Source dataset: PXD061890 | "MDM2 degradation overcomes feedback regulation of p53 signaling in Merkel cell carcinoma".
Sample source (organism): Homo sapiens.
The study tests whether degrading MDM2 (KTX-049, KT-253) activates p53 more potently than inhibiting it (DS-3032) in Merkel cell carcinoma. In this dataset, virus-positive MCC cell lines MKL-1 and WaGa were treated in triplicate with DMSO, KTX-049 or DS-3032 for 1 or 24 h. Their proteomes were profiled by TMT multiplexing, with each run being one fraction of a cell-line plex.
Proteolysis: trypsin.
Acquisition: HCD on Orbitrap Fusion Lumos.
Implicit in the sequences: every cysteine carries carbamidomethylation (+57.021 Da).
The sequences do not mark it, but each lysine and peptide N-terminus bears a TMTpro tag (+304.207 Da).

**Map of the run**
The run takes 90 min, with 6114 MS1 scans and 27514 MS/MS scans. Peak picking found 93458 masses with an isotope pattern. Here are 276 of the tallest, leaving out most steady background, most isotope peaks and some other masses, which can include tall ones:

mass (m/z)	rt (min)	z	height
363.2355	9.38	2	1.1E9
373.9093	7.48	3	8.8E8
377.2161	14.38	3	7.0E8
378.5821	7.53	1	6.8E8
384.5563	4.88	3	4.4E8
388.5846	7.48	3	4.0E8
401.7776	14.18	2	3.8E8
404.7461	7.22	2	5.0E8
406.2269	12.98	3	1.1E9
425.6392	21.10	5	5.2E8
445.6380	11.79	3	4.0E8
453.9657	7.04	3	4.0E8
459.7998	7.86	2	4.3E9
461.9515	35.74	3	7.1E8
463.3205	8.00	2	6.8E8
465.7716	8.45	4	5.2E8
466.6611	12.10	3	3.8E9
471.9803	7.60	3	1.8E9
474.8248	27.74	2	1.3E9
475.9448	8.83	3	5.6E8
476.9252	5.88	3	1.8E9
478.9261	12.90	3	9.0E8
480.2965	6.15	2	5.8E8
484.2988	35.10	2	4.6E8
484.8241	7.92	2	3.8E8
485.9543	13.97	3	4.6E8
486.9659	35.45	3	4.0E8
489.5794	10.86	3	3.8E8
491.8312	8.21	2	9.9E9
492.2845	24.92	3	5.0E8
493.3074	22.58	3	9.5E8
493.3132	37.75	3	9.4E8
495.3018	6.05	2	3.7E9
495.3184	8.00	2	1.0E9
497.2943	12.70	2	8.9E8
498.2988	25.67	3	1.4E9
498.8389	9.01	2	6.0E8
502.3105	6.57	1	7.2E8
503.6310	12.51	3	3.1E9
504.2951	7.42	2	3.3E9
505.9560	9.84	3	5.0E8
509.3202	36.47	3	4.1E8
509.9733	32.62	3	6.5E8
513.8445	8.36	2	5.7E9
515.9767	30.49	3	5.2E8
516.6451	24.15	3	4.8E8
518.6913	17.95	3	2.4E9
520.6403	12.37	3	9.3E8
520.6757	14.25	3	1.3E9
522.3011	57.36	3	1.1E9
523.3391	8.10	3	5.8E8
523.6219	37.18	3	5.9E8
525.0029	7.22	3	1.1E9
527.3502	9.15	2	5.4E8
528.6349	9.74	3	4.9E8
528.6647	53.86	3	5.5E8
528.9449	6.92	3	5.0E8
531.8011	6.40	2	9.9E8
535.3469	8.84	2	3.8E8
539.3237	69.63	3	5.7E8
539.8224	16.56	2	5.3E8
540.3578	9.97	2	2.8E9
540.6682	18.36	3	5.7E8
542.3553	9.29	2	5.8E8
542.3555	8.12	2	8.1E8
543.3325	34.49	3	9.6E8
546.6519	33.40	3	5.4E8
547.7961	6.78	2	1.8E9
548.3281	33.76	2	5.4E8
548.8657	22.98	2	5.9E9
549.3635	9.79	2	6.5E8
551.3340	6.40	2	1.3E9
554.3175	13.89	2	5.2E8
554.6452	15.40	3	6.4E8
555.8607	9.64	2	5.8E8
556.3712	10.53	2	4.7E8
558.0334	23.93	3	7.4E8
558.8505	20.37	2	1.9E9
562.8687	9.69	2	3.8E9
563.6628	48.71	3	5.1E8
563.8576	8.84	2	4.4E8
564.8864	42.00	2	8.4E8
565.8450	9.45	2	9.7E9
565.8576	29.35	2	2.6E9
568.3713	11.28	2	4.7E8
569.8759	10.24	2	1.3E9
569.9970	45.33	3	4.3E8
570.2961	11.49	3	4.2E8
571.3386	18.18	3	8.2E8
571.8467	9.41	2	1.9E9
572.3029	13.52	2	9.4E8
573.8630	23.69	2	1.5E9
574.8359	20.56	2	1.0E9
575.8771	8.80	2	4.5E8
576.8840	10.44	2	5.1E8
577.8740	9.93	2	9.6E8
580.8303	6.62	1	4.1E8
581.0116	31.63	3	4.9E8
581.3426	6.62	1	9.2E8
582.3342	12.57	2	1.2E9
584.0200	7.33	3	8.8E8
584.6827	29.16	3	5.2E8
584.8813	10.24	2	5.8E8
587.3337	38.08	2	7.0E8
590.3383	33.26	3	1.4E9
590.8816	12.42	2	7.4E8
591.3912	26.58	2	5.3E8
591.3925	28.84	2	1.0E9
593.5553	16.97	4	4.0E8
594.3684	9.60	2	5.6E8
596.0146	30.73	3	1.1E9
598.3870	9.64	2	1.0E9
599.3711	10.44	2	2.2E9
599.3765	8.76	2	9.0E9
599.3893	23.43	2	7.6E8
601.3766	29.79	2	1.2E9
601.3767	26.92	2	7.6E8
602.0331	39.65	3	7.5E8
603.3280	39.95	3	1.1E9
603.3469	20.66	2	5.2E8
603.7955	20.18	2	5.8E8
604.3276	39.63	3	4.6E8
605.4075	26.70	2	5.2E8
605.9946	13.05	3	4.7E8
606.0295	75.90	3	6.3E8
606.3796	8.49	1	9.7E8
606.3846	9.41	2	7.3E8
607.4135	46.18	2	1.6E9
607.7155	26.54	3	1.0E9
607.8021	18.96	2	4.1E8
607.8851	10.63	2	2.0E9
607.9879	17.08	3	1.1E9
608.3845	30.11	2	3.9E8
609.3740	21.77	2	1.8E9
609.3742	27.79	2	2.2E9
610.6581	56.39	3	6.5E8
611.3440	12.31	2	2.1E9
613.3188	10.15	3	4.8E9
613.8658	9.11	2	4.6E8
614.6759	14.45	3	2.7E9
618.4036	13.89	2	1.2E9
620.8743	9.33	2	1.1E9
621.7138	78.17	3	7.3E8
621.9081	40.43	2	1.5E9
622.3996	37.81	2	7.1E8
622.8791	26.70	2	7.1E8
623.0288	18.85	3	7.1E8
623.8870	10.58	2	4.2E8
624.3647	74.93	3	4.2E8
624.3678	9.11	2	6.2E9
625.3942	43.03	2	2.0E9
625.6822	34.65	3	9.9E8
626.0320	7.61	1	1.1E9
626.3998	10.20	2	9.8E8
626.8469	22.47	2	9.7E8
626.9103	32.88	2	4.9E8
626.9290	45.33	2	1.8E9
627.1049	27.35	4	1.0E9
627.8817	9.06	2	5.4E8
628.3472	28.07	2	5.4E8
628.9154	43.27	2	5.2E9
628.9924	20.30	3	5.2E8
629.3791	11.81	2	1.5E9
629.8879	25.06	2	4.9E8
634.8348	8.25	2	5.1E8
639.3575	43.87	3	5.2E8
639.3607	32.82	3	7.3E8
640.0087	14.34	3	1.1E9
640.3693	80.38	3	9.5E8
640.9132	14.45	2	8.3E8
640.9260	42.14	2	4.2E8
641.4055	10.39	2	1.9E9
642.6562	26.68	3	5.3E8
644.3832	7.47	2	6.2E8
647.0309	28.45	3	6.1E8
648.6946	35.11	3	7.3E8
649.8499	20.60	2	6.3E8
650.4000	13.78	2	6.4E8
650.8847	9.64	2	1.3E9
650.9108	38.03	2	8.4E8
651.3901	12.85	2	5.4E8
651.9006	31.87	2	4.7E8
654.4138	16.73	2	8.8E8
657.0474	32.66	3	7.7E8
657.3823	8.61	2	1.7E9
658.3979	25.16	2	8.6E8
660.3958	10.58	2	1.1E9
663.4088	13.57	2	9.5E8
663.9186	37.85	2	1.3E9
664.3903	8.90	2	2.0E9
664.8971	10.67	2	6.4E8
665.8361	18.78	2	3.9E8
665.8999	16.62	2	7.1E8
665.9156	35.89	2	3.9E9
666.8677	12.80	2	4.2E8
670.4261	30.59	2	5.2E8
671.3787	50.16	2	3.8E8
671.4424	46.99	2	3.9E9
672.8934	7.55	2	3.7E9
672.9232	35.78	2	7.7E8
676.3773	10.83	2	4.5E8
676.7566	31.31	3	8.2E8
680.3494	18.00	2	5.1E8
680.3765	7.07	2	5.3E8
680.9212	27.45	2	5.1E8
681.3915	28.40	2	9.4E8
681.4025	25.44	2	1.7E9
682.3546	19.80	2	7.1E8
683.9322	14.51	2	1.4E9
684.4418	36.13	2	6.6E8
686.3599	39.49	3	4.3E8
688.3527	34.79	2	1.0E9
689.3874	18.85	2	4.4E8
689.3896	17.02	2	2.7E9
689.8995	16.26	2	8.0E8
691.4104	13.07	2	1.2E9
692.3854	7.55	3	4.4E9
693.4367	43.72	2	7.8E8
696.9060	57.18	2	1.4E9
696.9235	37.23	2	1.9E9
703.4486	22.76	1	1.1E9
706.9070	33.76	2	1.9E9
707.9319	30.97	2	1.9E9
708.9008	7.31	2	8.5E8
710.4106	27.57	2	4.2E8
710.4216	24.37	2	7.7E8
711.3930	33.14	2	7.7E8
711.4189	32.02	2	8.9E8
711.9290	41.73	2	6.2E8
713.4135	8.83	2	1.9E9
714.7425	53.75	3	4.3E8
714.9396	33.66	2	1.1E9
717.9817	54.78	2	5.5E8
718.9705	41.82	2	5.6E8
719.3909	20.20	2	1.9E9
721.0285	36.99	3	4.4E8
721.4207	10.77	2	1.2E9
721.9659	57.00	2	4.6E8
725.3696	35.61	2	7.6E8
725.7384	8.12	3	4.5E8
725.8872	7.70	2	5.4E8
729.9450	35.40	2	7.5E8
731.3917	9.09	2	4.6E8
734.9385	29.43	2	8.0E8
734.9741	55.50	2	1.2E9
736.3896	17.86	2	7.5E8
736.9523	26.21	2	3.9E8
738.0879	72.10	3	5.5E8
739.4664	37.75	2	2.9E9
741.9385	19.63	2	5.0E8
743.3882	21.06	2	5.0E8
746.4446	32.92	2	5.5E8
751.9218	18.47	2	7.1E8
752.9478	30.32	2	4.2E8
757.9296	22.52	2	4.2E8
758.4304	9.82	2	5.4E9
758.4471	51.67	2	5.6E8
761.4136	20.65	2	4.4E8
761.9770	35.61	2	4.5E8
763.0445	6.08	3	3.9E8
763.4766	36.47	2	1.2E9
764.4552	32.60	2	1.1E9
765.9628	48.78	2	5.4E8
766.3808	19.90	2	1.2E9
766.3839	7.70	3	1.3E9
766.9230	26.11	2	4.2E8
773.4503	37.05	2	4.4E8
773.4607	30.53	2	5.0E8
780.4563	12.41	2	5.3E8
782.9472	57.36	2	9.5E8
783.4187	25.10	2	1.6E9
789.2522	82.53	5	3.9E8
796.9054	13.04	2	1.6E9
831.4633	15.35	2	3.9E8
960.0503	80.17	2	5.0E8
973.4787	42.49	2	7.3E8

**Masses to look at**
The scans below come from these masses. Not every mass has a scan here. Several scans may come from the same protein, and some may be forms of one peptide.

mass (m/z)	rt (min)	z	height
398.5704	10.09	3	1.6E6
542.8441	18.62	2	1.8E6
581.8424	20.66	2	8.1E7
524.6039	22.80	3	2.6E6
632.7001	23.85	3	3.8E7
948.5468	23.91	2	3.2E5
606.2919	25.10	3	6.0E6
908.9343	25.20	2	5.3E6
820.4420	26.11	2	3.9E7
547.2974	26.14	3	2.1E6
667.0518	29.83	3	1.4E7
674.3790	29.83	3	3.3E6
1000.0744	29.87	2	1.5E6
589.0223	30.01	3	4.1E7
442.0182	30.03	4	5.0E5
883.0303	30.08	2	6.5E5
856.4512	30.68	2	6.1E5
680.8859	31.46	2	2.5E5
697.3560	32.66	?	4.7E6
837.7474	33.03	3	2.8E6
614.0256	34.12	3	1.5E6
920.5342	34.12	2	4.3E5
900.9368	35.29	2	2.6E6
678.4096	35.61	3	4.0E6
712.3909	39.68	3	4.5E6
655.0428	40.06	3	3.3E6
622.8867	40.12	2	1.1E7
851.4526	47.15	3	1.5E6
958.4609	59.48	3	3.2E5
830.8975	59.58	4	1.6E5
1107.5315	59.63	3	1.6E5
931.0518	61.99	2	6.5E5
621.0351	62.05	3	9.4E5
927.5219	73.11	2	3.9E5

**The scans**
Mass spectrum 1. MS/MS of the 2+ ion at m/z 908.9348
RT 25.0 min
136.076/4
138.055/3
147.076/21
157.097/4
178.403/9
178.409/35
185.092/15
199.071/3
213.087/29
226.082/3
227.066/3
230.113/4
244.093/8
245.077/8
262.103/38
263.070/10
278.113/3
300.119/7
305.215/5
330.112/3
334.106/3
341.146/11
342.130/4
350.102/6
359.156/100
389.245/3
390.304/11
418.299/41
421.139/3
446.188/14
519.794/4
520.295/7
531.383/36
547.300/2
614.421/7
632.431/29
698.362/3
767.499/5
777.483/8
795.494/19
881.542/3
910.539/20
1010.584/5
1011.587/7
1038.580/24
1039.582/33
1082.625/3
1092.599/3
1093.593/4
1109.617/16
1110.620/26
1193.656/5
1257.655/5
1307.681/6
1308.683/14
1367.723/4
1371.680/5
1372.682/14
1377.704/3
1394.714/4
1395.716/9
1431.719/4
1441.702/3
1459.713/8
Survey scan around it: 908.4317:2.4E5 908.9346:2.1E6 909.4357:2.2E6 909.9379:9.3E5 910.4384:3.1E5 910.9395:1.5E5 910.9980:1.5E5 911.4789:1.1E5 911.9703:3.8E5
Rank 1: IITYNEAM[Oxidation]DSPDQ - 0.99
Peak annotations:
136.076 → Imm-Y
147.076 → y1
157.097 → SP-CO internal
185.092 → SP internal
213.087 → PD internal
244.093 → y2-H2O
245.077 → y2-NH3
262.103 → y2
263.070 → M[Oxidation]D internal
278.113 → YN internal
300.119 → DSP internal
305.215 → whole tag
334.106 → AM[Oxidation]D internal
341.146 → y3-H2O
342.130 → y3-NH3
350.102 → M[Oxidation]DS internal
359.156 → y3
390.304 → a1
418.299 → b1
421.139 → AM[Oxidation]DS internal
446.188 → y4
531.383 → b2
614.421 → b3-H2O
632.431 → b3
767.499 → a4
777.483 → b4-H2O
795.494 → b4
1010.584 → a6
1038.580 → b6
1092.599 → b7-NH3
1109.617 → b7
1307.681 → b9-CH4SO
1371.680 → b9
1394.714 → b10-CH4SO

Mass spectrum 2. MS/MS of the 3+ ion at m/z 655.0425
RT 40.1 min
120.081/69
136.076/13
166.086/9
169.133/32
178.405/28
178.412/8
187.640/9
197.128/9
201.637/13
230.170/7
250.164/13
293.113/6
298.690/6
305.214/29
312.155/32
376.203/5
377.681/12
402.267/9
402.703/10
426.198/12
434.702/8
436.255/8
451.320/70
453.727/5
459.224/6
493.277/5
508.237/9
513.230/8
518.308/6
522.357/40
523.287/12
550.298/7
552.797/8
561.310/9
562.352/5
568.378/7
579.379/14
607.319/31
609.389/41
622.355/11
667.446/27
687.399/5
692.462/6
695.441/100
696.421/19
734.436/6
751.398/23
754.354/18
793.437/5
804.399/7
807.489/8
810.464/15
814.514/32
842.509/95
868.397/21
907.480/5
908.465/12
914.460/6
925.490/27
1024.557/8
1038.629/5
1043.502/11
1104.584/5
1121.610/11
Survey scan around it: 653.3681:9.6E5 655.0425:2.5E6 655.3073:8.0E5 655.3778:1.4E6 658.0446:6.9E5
Rank 1: PPPVFPVDNSSAK - 0.99
Peak annotations:
120.081 → Imm-F
169.133 → PV-CO internal
197.128 → PV internal
305.214 → whole tag
312.155 → PVD internal
402.267 → b1
426.198 → PVDN internal
451.320 → y1
459.224 → FPVD internal
513.230 → PVDNS internal
522.357 → y2
552.797 → y8-NH3++
561.310 → y8++
568.378 → a3
609.389 → y3
667.446 → a4
695.441 → b4
696.421 → y4
793.437 → y5-NH3
810.464 → y5
814.514 → a5
842.509 → b5
907.480 → y6-H2O
908.465 → y6-NH3
925.490 → y6
1024.557 → y7
1038.629 → b7
1104.584 → y8-NH3
1121.610 → y8

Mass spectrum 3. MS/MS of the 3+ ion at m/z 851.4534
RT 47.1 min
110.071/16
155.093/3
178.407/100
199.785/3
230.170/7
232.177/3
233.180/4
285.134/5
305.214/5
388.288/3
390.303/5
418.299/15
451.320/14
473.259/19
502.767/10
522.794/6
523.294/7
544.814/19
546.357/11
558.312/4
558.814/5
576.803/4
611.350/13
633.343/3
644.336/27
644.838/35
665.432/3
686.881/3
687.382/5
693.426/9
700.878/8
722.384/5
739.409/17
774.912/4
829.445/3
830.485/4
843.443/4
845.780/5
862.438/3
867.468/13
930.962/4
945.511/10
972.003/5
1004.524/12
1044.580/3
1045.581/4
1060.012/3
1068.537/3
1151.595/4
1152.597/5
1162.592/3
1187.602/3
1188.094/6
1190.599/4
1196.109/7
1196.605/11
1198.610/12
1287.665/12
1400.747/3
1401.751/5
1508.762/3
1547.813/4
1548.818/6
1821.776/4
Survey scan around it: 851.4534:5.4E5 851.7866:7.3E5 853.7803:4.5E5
Rank 1: no reliable match

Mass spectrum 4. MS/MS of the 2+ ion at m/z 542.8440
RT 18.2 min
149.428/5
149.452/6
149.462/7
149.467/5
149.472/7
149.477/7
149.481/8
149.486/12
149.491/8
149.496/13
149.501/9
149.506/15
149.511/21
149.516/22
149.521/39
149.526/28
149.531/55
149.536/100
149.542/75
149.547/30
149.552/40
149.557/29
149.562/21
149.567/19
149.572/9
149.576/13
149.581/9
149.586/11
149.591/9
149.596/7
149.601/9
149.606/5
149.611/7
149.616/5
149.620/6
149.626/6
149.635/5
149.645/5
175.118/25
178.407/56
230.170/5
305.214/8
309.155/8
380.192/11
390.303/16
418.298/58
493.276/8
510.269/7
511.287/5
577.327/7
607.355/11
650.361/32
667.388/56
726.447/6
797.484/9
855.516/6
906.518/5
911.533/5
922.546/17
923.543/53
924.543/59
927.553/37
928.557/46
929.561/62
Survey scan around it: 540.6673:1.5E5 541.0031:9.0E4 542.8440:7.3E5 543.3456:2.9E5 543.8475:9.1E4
Rank 1: LPPNALR - 0.85
Peak annotations:
175.118 → y1
305.214 → whole tag
390.303 → a1
418.298 → b1
650.361 → y6-NH3
667.388 → y6
726.447 → b4
797.484 → b5

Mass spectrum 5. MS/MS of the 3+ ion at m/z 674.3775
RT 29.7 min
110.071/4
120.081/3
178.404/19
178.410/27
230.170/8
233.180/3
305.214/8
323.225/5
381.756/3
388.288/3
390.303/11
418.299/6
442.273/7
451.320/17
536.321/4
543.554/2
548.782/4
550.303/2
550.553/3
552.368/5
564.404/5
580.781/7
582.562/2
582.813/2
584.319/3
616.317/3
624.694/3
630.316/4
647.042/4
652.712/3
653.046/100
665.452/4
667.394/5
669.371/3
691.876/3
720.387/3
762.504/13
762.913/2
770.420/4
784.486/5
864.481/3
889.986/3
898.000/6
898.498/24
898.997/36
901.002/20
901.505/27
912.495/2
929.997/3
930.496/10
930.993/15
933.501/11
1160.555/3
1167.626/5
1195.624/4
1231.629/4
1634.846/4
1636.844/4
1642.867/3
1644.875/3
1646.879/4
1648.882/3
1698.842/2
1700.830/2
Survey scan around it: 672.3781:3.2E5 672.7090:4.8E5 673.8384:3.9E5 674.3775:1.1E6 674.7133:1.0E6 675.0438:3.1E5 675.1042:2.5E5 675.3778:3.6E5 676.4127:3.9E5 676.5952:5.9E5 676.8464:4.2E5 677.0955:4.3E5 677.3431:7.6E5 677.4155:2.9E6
Rank 1: IM[Oxidation]QQETSVPTLK + a sodium ion in place of a proton (+21.982 Da) (site open) - 0.40
Peak annotations:
305.214 → whole tag
381.756 → y4++
390.303 → a1
418.299 → b1
451.320 → y1
564.404 → y2
653.046 → prec-CH4SO+++
665.452 → y3
720.387 → y10-NH3++
762.504 → y4
1160.555 → b7
1195.624 → b8-CH4SO

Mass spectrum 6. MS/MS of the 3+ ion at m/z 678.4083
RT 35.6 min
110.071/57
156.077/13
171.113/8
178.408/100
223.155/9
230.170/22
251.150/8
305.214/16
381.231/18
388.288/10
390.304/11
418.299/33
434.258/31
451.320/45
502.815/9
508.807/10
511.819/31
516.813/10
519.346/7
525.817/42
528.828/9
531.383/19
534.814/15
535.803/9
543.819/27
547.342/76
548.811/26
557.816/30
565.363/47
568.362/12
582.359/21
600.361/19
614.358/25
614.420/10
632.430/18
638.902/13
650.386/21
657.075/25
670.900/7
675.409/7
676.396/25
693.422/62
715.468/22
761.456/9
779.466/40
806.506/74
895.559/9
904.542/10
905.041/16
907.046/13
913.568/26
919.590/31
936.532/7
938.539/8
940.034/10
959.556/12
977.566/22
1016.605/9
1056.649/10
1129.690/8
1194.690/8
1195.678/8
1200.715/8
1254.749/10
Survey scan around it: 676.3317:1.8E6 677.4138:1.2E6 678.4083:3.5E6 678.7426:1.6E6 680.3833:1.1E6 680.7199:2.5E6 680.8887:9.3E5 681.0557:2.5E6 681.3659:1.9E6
Rank 1: IITM[Oxidation]PTHLIQNK - 0.99
Peak annotations:
110.071 → Imm-H
223.155 → HL-CO internal
251.150 → HL internal
305.214 → whole tag
390.304 → a1
418.299 → b1
451.320 → y1
528.828 → y6++
531.383 → b2
548.811 → b7-H2O++
557.816 → b7++
565.363 → y2
614.358 → b8++
614.420 → b3-H2O
632.430 → b3
657.075 → prec-CH4SO+++
670.900 → b9++
675.409 → y3-H2O
676.396 → y3-NH3
693.422 → y3
715.468 → b4-CH4SO
761.456 → b4-H2O
779.466 → b4
806.506 → y4
913.568 → b6-CH4SO
919.590 → y5
959.556 → b6-H2O
977.566 → b6
1056.649 → y6
1254.749 → y8

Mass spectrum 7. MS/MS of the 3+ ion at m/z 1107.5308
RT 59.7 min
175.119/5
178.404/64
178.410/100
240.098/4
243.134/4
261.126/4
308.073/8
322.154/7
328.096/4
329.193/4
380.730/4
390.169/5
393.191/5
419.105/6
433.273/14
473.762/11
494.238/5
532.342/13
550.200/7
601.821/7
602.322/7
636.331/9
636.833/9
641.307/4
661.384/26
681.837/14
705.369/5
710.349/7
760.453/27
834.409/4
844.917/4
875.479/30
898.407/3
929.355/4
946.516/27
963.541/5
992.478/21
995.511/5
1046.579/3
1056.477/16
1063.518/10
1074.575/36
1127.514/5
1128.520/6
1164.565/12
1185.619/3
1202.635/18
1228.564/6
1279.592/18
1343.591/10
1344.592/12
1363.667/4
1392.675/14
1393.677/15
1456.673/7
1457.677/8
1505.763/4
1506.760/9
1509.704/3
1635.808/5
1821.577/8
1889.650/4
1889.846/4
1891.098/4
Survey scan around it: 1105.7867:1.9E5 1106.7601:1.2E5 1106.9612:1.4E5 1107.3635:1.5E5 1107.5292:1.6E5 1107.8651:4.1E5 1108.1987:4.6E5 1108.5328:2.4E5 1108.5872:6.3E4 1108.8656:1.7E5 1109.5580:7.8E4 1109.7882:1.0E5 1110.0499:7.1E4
Rank 1: QVEVDAQQCM[Oxidation]LEILDTAGTEQFTAM[Oxidation]R - 0.99
Peak annotations:
175.119 → y1
322.154 → y2
329.193 → y3-CH4SO
390.169 → M[Oxidation]LE internal
393.191 → y3
433.273 → b1
494.238 → y4
532.342 → b2
550.200 → CM[Oxidation]LE internal
641.307 → y5
661.384 → b3
705.369 → y6-CH4SO
760.453 → b4
834.409 → y7-CH4SO
875.479 → b5
898.407 → y7
946.516 → b6
992.478 → y9-CH4SO
1046.579 → a7
1056.477 → y9
1063.518 → y10-CH4SO
1074.575 → b7
1127.514 → y10
1128.520 → y10 isotope
1164.565 → y11-CH4SO
1202.635 → b8
1228.564 → y11
1279.592 → y12-CH4SO
1343.591 → y12
1344.592 → y12 isotope
1392.675 → y13-CH4SO
1393.677 → y13-CH4SO isotope
1456.673 → y13
1457.677 → y13 isotope
1505.763 → y14-CH4SO
1509.704 → b10

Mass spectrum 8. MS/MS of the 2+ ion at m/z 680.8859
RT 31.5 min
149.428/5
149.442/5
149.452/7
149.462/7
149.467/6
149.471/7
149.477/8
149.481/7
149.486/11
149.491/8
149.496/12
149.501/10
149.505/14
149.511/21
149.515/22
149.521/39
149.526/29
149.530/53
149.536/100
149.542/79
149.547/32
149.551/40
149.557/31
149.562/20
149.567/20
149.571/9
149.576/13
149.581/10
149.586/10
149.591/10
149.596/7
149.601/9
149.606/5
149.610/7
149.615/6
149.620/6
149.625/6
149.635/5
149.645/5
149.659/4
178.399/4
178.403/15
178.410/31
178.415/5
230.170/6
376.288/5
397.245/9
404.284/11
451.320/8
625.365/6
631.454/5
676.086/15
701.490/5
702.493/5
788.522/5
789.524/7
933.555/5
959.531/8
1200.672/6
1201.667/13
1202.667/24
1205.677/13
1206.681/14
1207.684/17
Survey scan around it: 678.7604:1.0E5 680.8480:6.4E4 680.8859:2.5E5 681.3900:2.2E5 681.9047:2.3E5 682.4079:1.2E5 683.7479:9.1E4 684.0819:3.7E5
Rank 1: not identified

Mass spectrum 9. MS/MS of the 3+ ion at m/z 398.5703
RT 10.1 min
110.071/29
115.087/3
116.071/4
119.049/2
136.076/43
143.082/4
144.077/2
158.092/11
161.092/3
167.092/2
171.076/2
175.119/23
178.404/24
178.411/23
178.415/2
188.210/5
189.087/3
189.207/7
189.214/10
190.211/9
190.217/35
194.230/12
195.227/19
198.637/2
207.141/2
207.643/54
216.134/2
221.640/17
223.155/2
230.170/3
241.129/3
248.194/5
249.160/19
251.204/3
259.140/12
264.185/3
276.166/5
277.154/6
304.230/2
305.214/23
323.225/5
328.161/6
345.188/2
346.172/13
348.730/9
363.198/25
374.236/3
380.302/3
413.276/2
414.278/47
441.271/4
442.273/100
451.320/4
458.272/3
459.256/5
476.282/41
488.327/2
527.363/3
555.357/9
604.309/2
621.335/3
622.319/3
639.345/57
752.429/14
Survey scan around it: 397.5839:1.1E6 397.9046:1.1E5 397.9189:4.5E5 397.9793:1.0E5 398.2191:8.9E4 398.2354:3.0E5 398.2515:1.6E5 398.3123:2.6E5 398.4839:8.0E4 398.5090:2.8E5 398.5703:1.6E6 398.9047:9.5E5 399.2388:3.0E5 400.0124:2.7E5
Rank 1: HIYLSTR - 0.99
Peak annotations:
110.071 → Imm-H
136.076 → Imm-Y
158.092 → y1-NH3
161.092 → ST-CO internal
171.076 → ST-H2O internal
175.119 → y1
189.087 → ST internal
221.640 → b1++
249.160 → IY-CO internal
259.140 → y2-NH3
276.166 → y2
277.154 → IY internal
305.214 → whole tag
345.188 → y3-H2O
346.172 → y3-NH3
363.198 → y3
414.278 → a1
442.273 → b1
458.272 → y4-H2O
459.256 → y4-NH3
476.282 → y4
527.363 → a2
555.357 → b2
621.335 → y5-H2O
622.319 → y5-NH3
639.345 → y5
752.429 → y6

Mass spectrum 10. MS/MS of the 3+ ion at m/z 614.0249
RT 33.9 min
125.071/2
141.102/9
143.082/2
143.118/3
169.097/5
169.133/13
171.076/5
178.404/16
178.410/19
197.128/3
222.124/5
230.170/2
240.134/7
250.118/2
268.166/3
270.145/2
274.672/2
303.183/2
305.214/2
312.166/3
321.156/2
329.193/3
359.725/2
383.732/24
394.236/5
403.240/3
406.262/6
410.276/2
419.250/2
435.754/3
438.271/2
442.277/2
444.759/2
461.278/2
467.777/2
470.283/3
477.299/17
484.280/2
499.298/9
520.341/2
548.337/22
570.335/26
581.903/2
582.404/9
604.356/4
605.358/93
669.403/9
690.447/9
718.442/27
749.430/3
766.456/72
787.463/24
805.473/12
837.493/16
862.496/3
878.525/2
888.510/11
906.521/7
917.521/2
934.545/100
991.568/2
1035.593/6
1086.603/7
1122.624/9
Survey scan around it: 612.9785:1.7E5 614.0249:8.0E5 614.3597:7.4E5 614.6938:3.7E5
Rank 1: TAAGISTPAPVAGLGPR - 0.99
Peak annotations:
141.102 → PA-CO internal
143.082 → AA internal
169.097 → PA internal
169.133 → PV-CO internal
197.128 → PV internal
268.166 → APV internal
270.145 → TPA internal
305.214 → whole tag
312.166 → y3-NH3
329.193 → y3
383.732 → y8++
406.262 → b1
419.250 → y9++
438.271 → PVAGL internal
442.277 → y4
467.777 → y10++
477.299 → b2
499.298 → y5
520.341 → a3
548.337 → b3
570.335 → y6
605.358 → b4
669.403 → y7
690.447 → a5
718.442 → b5
749.430 → y8-NH3
766.456 → y8
787.463 → b6-H2O
805.473 → b6
837.493 → y9
878.525 → a7
888.510 → b7-H2O
906.521 → b7
917.521 → y10-NH3
934.545 → y10
1035.593 → y11
1122.624 → y12

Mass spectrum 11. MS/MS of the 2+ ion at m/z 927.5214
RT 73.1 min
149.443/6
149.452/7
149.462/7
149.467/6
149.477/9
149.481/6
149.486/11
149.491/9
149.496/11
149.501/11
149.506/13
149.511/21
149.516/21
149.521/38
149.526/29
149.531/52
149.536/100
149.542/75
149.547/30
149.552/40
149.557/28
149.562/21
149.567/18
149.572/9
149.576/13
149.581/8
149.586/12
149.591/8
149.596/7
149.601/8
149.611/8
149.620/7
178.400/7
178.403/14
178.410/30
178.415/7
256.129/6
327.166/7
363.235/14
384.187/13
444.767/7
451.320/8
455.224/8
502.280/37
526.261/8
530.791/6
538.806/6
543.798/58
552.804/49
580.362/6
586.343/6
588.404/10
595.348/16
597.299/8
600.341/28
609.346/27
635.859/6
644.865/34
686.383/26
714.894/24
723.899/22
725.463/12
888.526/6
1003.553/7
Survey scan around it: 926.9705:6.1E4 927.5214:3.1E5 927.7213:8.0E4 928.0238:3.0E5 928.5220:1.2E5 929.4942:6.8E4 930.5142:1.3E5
Rank 1: LGLHYDTLATGIIY - 0.99
Peak annotations:
543.798 → b7-H2O++
552.804 → b7++
588.404 → b3
600.341 → b8-H2O++
609.346 → b8++
635.859 → b9-H2O++
644.865 → b9++
686.383 → b10-H2O++
714.894 → b11-H2O++
723.899 → b11++
725.463 → b4
888.526 → b5
1003.553 → b6

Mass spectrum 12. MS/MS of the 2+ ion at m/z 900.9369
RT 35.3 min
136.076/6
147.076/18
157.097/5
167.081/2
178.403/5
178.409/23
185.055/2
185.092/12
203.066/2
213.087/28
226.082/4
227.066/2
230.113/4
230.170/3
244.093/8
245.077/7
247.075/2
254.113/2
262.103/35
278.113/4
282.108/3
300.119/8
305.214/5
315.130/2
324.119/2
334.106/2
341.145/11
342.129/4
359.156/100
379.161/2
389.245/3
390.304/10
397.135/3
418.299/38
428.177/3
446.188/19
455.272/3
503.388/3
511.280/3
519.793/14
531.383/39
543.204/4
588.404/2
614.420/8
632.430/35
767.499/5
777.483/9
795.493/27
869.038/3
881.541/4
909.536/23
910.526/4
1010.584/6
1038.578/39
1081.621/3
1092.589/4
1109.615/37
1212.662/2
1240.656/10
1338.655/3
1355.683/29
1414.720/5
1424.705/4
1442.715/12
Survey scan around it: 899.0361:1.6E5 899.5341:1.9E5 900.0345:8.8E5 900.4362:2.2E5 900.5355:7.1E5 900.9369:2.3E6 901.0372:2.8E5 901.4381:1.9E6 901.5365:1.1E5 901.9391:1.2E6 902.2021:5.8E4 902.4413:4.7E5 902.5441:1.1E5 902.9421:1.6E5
Against scan 1, the neutral mass is about 16.00 Da lighter. Recurring here: that scan's b3, b4, b6, b7, y1, y2, y3 and y4. Shifted by that mass: that scan's b9 to 1355.683.
Rank 1: IITYNEAMDSPDQ - 0.99
Peak annotations:
136.076 → Imm-Y
147.076 → y1
157.097 → SP-CO internal
167.081 → SP-H2O internal
185.055 → DS-H2O internal
185.092 → SP internal
203.066 → DS internal
213.087 → PD internal
244.093 → y2-H2O
245.077 → y2-NH3
247.075 → MD internal
262.103 → y2
278.113 → YN internal
282.108 → DSP-H2O internal
300.119 → DSP internal
305.214 → whole tag
315.130 → NEA internal
334.106 → MDS internal
341.145 → y3-H2O
342.129 → y3-NH3
359.156 → y3
379.161 → TYN internal
390.304 → a1
418.299 → b1
428.177 → y4-H2O
446.188 → y4
503.388 → a2
531.383 → b2
543.204 → y5-H2O
614.420 → b3-H2O
632.430 → b3
767.499 → a4
777.483 → b4-H2O
795.493 → b4
881.541 → a5
909.536 → b5
1010.584 → a6
1038.578 → b6
1081.621 → a7
1092.589 → b7-NH3
1109.615 → b7
1212.662 → a8
1240.656 → b8
1338.655 → b9-NH3
1355.683 → b9
1414.720 → a10
1424.705 → b10-H2O
1442.715 → b10

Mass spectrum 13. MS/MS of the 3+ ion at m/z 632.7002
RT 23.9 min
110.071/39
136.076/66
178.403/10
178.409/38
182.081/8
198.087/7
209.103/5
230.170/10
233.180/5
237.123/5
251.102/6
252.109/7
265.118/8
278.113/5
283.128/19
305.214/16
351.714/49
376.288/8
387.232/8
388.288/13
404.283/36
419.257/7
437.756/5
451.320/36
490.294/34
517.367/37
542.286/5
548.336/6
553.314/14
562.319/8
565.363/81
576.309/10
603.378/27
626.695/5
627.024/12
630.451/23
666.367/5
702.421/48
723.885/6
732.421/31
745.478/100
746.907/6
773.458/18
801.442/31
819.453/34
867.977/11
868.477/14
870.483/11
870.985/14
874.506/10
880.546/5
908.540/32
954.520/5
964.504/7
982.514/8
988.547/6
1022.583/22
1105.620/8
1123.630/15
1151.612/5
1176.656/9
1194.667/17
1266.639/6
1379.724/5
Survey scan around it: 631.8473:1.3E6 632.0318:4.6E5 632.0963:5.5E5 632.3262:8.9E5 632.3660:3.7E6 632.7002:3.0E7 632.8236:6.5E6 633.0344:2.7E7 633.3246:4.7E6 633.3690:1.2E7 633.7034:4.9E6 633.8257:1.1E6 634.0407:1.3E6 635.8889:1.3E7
Rank 1: VILDYNTAHNK - 0.99
Peak annotations:
110.071 → Imm-H
136.076 → Imm-Y
209.103 → AH internal
252.109 → HN internal
278.113 → YN internal
305.214 → whole tag
351.714 → y3++
376.288 → a1
387.232 → y4++
404.283 → b1
437.756 → y5++
451.320 → y1
517.367 → b2
548.336 → y2-NH3
565.363 → y2
576.309 → y7++
626.695 → prec-H2O+++
627.024 → prec-NH3+++
630.451 → b3
666.367 → b9++
702.421 → y3
745.478 → b4
746.907 → y10++
773.458 → y4
874.506 → y5
880.546 → a5
908.540 → b5
988.547 → y6
1022.583 → b6
1105.620 → b7-H2O
1123.630 → b7
1151.612 → y7
1176.656 → b8-H2O
1194.667 → b8
1266.639 → y8
1379.724 → y9

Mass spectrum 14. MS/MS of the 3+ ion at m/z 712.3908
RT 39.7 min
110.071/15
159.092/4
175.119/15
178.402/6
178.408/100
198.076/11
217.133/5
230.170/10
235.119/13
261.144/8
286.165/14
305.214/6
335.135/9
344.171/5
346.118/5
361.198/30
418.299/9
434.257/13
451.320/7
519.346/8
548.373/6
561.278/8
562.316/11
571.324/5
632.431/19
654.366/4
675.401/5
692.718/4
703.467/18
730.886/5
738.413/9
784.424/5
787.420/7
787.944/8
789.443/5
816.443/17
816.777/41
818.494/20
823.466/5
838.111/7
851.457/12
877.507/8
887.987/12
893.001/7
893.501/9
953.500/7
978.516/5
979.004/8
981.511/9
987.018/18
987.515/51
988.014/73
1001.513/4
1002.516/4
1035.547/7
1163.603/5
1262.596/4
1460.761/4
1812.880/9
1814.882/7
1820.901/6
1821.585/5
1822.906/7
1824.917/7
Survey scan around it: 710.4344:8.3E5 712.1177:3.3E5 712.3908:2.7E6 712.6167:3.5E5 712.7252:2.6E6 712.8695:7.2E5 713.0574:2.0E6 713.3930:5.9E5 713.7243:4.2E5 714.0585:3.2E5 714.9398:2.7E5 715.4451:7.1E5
Rank 1: unassigned

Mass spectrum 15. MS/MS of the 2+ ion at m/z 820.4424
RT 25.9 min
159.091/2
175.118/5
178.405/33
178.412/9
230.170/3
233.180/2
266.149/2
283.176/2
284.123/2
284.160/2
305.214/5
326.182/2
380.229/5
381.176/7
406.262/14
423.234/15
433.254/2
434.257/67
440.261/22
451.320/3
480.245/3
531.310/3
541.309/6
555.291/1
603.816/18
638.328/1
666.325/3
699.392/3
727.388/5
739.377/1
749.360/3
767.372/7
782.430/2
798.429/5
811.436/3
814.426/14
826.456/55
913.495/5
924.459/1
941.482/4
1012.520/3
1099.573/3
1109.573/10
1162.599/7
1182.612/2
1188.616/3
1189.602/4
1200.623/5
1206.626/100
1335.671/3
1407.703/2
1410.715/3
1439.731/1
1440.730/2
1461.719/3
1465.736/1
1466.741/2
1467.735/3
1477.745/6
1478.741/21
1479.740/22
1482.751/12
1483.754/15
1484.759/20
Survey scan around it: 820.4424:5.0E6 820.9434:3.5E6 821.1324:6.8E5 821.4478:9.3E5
Rank 1: EPPADVWTPPAR - 0.99
Peak annotations:
159.091 → Imm-W
175.118 → y1
266.149 → PPA internal
284.123 → PAD internal
305.214 → whole tag
326.182 → y3-NH3
381.176 → PPAD internal
406.262 → a1
423.234 → y4-NH3
434.257 → b1
440.261 → y4
480.245 → PPADV internal
531.310 → b2
541.309 → y5
555.291 → y10++
603.816 → y11++
666.325 → PPADVW internal
699.392 → b4
727.388 → y6
811.436 → prec-H2O++
814.426 → b5
826.456 → y7
913.495 → b6
924.459 → y8-NH3
941.482 → y8
1012.520 → y9
1099.573 → b7
1109.573 → y10
1182.612 → b8-H2O
1188.616 → y11-H2O
1189.602 → y11-NH3
1200.623 → b8
1206.626 → y11

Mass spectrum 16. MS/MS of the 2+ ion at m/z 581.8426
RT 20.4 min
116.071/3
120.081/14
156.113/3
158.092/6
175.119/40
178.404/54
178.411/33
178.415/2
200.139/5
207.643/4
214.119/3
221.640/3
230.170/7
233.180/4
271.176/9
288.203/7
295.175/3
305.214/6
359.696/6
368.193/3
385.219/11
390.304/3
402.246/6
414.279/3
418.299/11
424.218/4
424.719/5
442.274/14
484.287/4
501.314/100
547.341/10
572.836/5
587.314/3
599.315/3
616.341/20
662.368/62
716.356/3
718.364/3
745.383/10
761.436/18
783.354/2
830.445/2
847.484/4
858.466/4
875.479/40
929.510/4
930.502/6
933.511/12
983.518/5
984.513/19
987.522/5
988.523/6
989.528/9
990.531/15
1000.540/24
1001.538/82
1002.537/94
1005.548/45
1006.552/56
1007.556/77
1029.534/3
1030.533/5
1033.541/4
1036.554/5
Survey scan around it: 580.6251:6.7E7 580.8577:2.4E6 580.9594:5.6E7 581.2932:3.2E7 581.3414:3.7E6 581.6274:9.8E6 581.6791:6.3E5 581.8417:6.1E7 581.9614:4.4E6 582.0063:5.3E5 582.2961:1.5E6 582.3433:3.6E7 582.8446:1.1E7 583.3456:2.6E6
Rank 1: LEDVNIR - 0.99
Peak annotations:
158.092 → y1-NH3
175.119 → y1
271.176 → y2-NH3
288.203 → y2
305.214 → whole tag
385.219 → y3-NH3
390.304 → a1
402.246 → y3
418.299 → b1
484.287 → y4-NH3
501.314 → y4
547.341 → b2
572.836 → prec-H2O++
599.315 → y5-NH3
616.341 → y5
662.368 → b3
745.383 → y6
761.436 → b4
847.484 → a5
875.479 → b5

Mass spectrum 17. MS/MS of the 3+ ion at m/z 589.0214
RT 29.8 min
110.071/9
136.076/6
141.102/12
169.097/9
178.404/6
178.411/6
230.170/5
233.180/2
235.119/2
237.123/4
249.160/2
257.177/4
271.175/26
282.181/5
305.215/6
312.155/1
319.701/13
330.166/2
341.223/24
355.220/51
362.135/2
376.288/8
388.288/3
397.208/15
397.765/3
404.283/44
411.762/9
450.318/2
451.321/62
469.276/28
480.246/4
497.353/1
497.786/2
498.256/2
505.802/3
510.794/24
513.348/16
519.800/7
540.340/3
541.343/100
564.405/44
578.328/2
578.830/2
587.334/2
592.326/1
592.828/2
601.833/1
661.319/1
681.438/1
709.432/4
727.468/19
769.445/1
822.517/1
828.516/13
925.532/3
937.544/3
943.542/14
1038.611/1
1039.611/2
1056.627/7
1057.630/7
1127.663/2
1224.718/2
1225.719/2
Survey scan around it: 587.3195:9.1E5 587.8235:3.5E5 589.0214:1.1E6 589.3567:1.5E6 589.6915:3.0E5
Rank 1: VHPALDTYIK - 0.99
Peak annotations:
110.071 → Imm-H
136.076 → Imm-Y
141.102 → PA-CO internal
169.097 → PA internal
235.119 → HP internal
271.175 → b2++
282.181 → PAL internal
305.215 → whole tag
312.155 → LDT-H2O internal
319.701 → b3++
330.166 → LDT internal
355.220 → b4++
376.288 → a1
397.208 → PALD internal
404.283 → b1
411.762 → b5++
451.321 → y1
469.276 → b6++
498.256 → PALDT internal
510.794 → b7-H2O++
513.348 → a2
519.800 → b7++
541.343 → b2
564.405 → y2
592.326 → b8-H2O++
592.828 → b8-H2O++ isotope
661.319 → PALDTY internal
681.438 → a4
709.432 → b4
727.468 → y3
822.517 → b5
828.516 → y4
925.532 → y5-H2O
937.544 → b6
943.542 → y5
1056.627 → y6
1057.630 → y6 isotope
1127.663 → y7
1224.718 → y8
1225.719 → y8 isotope

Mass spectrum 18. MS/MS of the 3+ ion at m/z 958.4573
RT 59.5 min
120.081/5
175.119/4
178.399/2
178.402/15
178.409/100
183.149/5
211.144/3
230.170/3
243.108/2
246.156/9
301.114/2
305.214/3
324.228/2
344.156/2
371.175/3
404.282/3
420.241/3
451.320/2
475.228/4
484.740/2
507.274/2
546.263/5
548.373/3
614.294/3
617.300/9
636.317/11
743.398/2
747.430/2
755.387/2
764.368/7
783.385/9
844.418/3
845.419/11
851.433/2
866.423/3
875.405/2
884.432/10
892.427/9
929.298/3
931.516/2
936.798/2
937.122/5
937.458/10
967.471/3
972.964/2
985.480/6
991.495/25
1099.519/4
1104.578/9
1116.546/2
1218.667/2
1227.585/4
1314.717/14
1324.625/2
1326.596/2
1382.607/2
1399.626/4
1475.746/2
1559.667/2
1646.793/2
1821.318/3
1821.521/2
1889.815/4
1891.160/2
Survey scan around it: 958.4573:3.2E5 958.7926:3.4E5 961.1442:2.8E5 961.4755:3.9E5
Rank 1: DSEFTTNQGDCPLIVQFAANDAR - 0.90
Peak annotations:
120.081 → Imm-F
175.119 → y1
183.149 → PL-CO internal
211.144 → PL internal
243.108 → NQ internal
246.156 → y2
301.114 → QGD internal
305.214 → whole tag
324.228 → PLI internal
344.156 → y3-NH3
371.175 → CPL internal
420.241 → b1
475.228 → y4
507.274 → b2
546.263 → y5
617.300 → y6
636.317 → b3
755.387 → a4
764.368 → y7
783.385 → b4
866.423 → b5-H2O
875.405 → y8-NH3
884.432 → b5
892.427 → y8
967.471 → b6-H2O
985.480 → b6
991.495 → y9
1099.519 → b7
1104.578 → y10
1227.585 → b8
1314.717 → y12
1382.607 → b10-NH3
1399.626 → b10
1559.667 → b11
1646.793 → y15

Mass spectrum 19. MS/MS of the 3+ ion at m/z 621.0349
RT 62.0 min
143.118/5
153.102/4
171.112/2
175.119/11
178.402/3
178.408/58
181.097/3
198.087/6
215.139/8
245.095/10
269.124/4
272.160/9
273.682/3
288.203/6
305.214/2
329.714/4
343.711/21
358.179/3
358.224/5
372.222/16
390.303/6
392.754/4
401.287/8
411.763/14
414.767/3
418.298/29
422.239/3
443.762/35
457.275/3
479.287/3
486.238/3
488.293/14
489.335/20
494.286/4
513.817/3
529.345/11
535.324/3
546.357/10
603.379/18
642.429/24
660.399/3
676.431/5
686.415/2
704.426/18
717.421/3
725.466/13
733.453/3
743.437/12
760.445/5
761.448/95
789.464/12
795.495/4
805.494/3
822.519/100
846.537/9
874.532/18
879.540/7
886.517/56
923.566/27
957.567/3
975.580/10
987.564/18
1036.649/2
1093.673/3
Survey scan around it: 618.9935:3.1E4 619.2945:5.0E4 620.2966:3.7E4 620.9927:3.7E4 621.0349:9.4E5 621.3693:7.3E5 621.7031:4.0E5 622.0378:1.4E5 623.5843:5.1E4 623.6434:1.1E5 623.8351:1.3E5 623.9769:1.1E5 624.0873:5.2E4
Rank 1: IAGGTGITPM[Oxidation]LQLIR - 0.99
Peak annotations:
143.118 → GI-CO internal
171.112 → GI internal
175.119 → y1
215.139 → IT internal
245.095 → PM[Oxidation] internal
272.160 → TGI internal
288.203 → y2
305.214 → whole tag
358.179 → PM[Oxidation]L internal
390.303 → a1
401.287 → y3
411.763 → y7-CH4SO++
418.298 → b1
443.762 → y7++
486.238 → PM[Oxidation]LQ internal
489.335 → b2
494.286 → y8++
529.345 → y4
546.357 → b3
603.379 → b4
642.429 → y5
676.431 → a5
686.415 → b5-H2O
704.426 → b5
725.466 → y6-CH4SO
733.453 → a6
743.437 → b6-H2O
761.448 → b6
789.464 → y6
822.519 → y7-CH4SO
846.537 → a7
874.532 → b7
886.517 → y7
923.566 → y8-CH4SO
957.567 → b8-H2O
975.580 → b8
987.564 → y8
1036.649 → y9-CH4SO
1093.673 → y10-CH4SO

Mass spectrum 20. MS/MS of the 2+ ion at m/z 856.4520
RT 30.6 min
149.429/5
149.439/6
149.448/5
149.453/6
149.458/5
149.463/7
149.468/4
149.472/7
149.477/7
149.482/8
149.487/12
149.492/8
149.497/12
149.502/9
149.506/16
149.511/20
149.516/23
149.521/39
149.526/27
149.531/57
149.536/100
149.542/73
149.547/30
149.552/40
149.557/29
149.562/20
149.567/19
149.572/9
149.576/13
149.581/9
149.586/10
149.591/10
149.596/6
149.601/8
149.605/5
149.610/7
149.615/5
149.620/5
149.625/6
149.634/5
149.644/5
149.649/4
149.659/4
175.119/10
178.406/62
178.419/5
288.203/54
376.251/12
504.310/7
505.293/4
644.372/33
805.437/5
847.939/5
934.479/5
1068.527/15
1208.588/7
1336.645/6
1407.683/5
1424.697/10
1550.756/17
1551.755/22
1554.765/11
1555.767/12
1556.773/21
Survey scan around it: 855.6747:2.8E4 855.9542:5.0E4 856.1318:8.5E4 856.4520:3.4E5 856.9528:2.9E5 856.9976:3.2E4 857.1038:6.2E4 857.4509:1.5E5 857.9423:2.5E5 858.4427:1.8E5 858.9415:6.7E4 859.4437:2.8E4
Rank 1: AQSTFNDLQDLR - 0.65
Peak annotations:
175.119 → y1
288.203 → y2
376.251 → b1
504.310 → b2
644.372 → y5
847.939 → prec-NH3++
1068.527 → b7
1208.588 → y10
1336.645 → y11
1424.697 → b10

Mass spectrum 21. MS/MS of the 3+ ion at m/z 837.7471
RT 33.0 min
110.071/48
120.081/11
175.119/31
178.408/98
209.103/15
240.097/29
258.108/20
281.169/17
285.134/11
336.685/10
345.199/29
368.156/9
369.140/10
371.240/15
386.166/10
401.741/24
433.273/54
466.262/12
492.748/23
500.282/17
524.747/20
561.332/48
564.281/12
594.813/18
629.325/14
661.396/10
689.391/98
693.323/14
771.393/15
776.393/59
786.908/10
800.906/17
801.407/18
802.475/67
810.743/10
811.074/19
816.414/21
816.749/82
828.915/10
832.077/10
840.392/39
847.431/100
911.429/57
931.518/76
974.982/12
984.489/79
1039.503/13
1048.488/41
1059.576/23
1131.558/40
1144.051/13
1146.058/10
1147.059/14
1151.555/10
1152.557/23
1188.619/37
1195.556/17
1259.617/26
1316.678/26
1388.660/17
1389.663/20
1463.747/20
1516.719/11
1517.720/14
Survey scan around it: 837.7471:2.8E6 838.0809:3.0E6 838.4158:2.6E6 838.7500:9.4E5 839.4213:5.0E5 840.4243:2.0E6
Rank 1: QQQLEQEQFHAFEEM[Oxidation]IR - 0.99
Peak annotations:
110.071 → Imm-H
120.081 → Imm-F
175.119 → y1
209.103 → HA internal
240.097 → EQ-H2O internal
258.108 → EQ internal
285.134 → FH internal
368.156 → QEQ-H2O internal
371.240 → y3-CH4SO
386.166 → QEQ internal
433.273 → b1
492.748 → y8-CH4SO++
500.282 → y4-CH4SO
524.747 → y8++
561.332 → b2
564.281 → y4
629.325 → y5-CH4SO
661.396 → a3
689.391 → b3
693.323 → y5
776.393 → y6-CH4SO
800.906 → b10++
801.407 → b10++ isotope
802.475 → b4
816.414 → prec-CH4SO+++
832.077 → prec-NH3+++
840.392 → y6
847.431 → y7-CH4SO
911.429 → y7
931.518 → b5
984.489 → y8-CH4SO
1048.488 → y8
1059.576 → b6
1131.558 → y9-CH4SO
1188.619 → b7
1195.556 → y9
1259.617 → y10-CH4SO
1316.678 → b8
1388.660 → y11-CH4SO
1389.663 → y11-CH4SO isotope
1463.747 → b9
1516.719 → y12-CH4SO
1517.720 → y12-CH4SO isotope

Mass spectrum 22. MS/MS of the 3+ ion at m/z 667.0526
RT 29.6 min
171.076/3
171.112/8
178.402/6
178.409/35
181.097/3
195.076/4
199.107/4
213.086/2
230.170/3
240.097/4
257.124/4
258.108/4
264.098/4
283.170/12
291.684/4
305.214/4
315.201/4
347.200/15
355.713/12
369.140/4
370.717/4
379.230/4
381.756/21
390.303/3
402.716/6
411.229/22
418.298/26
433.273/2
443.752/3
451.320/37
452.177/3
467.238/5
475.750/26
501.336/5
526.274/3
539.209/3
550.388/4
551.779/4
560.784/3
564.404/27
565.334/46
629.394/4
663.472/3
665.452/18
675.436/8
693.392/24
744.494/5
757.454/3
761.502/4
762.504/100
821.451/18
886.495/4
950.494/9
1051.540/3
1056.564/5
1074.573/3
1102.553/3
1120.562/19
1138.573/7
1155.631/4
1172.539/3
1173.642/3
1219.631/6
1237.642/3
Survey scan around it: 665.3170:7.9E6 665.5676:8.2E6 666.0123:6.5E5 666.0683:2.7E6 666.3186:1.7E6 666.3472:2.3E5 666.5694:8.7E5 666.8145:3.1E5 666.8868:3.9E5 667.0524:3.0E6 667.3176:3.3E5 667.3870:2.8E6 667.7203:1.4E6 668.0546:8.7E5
Rank 1: IM[Oxidation]QQETSVPTLK - 0.99
Peak annotations:
171.112 → PT-CO internal
181.097 → PT-H2O internal
199.107 → PT internal
240.097 → QE-H2O internal
257.124 → QQ internal
258.108 → QE internal
305.214 → whole tag
381.756 → y4++
390.303 → a1
418.298 → b1
451.320 → y1
501.336 → b2-CH4SO
564.404 → y2
565.334 → b2
629.394 → b3-CH4SO
665.452 → y3
693.392 → b3
744.494 → y4-H2O
757.454 → b4-CH4SO
762.504 → y4
821.451 → b4
886.495 → b5-CH4SO
950.494 → b5
1051.540 → b6
1074.573 → b7-CH4SO
1120.562 → b7-H2O
1138.573 → b7
1173.642 → b8-CH4SO
1219.631 → b8-H2O
1237.642 → b8

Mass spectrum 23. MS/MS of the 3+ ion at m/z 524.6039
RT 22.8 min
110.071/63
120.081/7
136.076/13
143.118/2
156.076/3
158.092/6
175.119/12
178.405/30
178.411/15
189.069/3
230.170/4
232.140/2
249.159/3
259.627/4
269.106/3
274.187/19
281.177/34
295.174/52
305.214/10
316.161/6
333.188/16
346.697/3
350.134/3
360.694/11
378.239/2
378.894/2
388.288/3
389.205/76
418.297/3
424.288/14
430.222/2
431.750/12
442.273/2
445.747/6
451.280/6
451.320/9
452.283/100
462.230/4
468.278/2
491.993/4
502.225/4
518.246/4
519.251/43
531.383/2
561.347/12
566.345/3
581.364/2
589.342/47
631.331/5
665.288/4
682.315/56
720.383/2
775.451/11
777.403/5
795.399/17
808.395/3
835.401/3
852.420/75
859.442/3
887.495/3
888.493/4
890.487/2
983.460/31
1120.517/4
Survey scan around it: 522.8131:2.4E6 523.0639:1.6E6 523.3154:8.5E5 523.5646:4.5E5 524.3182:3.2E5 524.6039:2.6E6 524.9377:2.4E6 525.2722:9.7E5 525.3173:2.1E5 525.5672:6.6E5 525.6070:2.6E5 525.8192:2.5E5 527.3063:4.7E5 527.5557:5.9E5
Rank 1: FHMGLYGETGR - 0.99
Peak annotations:
110.071 → Imm-H
120.081 → Imm-F
136.076 → Imm-Y
158.092 → y1-NH3
175.119 → y1
189.069 → MG internal
232.140 → y2
269.106 → HM internal
295.174 → b2++
305.214 → whole tag
316.161 → y3-NH3
333.188 → y3
350.134 → YGE internal
360.694 → b3++
389.205 → b4++
424.288 → a1
445.747 → b5++
452.283 → b1
462.230 → y4
502.225 → y5-NH3
519.251 → y5
561.347 → a2
589.342 → b2
665.288 → y6-NH3
682.315 → y6
720.383 → b3
777.403 → b4
795.399 → y7
835.401 → y8-NH3
852.420 → y8
890.487 → b5
983.460 → y9
1120.517 → y10

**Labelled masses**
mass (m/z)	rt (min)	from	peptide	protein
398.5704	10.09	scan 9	HIYLSTR	CYB5R1
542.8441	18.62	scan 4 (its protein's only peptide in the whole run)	LPPNALR	ECI2 (rests on one peptide)
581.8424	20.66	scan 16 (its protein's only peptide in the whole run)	LEDVNIR	TPD52 (rests on one peptide)
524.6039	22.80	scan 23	FHMGLYGETGR	TEX264
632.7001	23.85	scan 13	VILDYNTAHNK	TRIM25
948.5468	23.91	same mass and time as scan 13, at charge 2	VILDYNTAHNK	TRIM25
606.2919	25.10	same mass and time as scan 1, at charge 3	IITYNEAM[Oxidation]DSPDQ	NUFIP2
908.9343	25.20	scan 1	IITYNEAM[Oxidation]DSPDQ	NUFIP2
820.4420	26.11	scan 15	EPPADVWTPPAR	TRIM25
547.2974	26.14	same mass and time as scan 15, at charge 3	EPPADVWTPPAR	TRIM25
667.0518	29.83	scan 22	IM[Oxidation]QQETSVPTLK	NUFIP2
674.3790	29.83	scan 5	IM[Oxidation]QQETSVPTLK with a sodium ion in place of a proton (+21.982 Da); the site is not settled (only a guess)	NUFIP2, if the peptide is right
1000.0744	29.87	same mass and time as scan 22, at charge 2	IM[Oxidation]QQETSVPTLK	NUFIP2
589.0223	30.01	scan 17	VHPALDTYIK	TEX264
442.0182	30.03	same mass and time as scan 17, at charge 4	VHPALDTYIK	TEX264
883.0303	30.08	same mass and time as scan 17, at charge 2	VHPALDTYIK	TEX264
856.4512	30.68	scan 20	AQSTFNDLQDLR (uncertain)	RAP1B (or a close relative), if the peptide is right
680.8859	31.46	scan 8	not assigned	-
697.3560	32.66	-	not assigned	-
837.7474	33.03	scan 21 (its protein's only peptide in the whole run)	QQQLEQEQFHAFEEM[Oxidation]IR	STAMBP (rests on one peptide)
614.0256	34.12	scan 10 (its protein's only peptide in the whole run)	TAAGISTPAPVAGLGPR	FAM8A1 (rests on one peptide)
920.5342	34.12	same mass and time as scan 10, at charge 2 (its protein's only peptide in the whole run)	TAAGISTPAPVAGLGPR	FAM8A1 (rests on one peptide)
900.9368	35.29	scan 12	IITYNEAMDSPDQ	NUFIP2
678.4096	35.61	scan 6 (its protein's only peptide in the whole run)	IITM[Oxidation]PTHLIQNK	ELP4 (rests on one peptide)
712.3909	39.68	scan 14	not assigned	-
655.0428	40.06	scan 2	PPPVFPVDNSSAK	NUFIP2
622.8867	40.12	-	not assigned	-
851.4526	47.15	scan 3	not assigned	-
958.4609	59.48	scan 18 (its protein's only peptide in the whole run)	DSEFTTNQGDCPLIVQFAANDAR	DUS4L (rests on one peptide)
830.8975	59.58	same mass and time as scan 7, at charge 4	QVEVDAQQCM[Oxidation]LEILDTAGTEQFTAM[Oxidation]R	RAP1B (or a close relative)
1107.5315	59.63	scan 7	QVEVDAQQCM[Oxidation]LEILDTAGTEQFTAM[Oxidation]R	RAP1B (or a close relative)
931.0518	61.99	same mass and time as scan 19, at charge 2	IAGGTGITPM[Oxidation]LQLIR	CYB5R1 (or a close relative)
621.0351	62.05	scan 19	IAGGTGITPM[Oxidation]LQLIR	CYB5R1 (or a close relative)
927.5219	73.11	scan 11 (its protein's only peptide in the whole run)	LGLHYDTLATGIIY	CCNK (rests on one peptide)

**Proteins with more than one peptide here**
- Scans 1, 2, 12 and 22: 3 peptides of FMR1-interacting protein NUFIP2 (NUFIP2, Q7Z417). These scans cover residues 244-255, 339-351 and 683-695 of its 695 residues. Scan 5 may belong here too.
- Scans 9 and 19: 2 peptides of NADH-cytochrome b5 reductase 1 (CYB5R1, Q9UHQ9). These scans cover residues 82-88 and 182-196 of its 305 residues. 1 of the peptides could also come from a close relative.
- Scans 13 and 15: 2 peptides of E3 ubiquitin/ISG15 ligase TRIM25 (TRIM25, Q14258). These scans cover residues 84-95 and 459-469 of its 630 residues.
- Scans 17 and 23: 2 peptides of Testis-expressed protein 264 (TEX264, Q9Y6I9). These scans cover residues 52-62 and 151-160 of its 313 residues.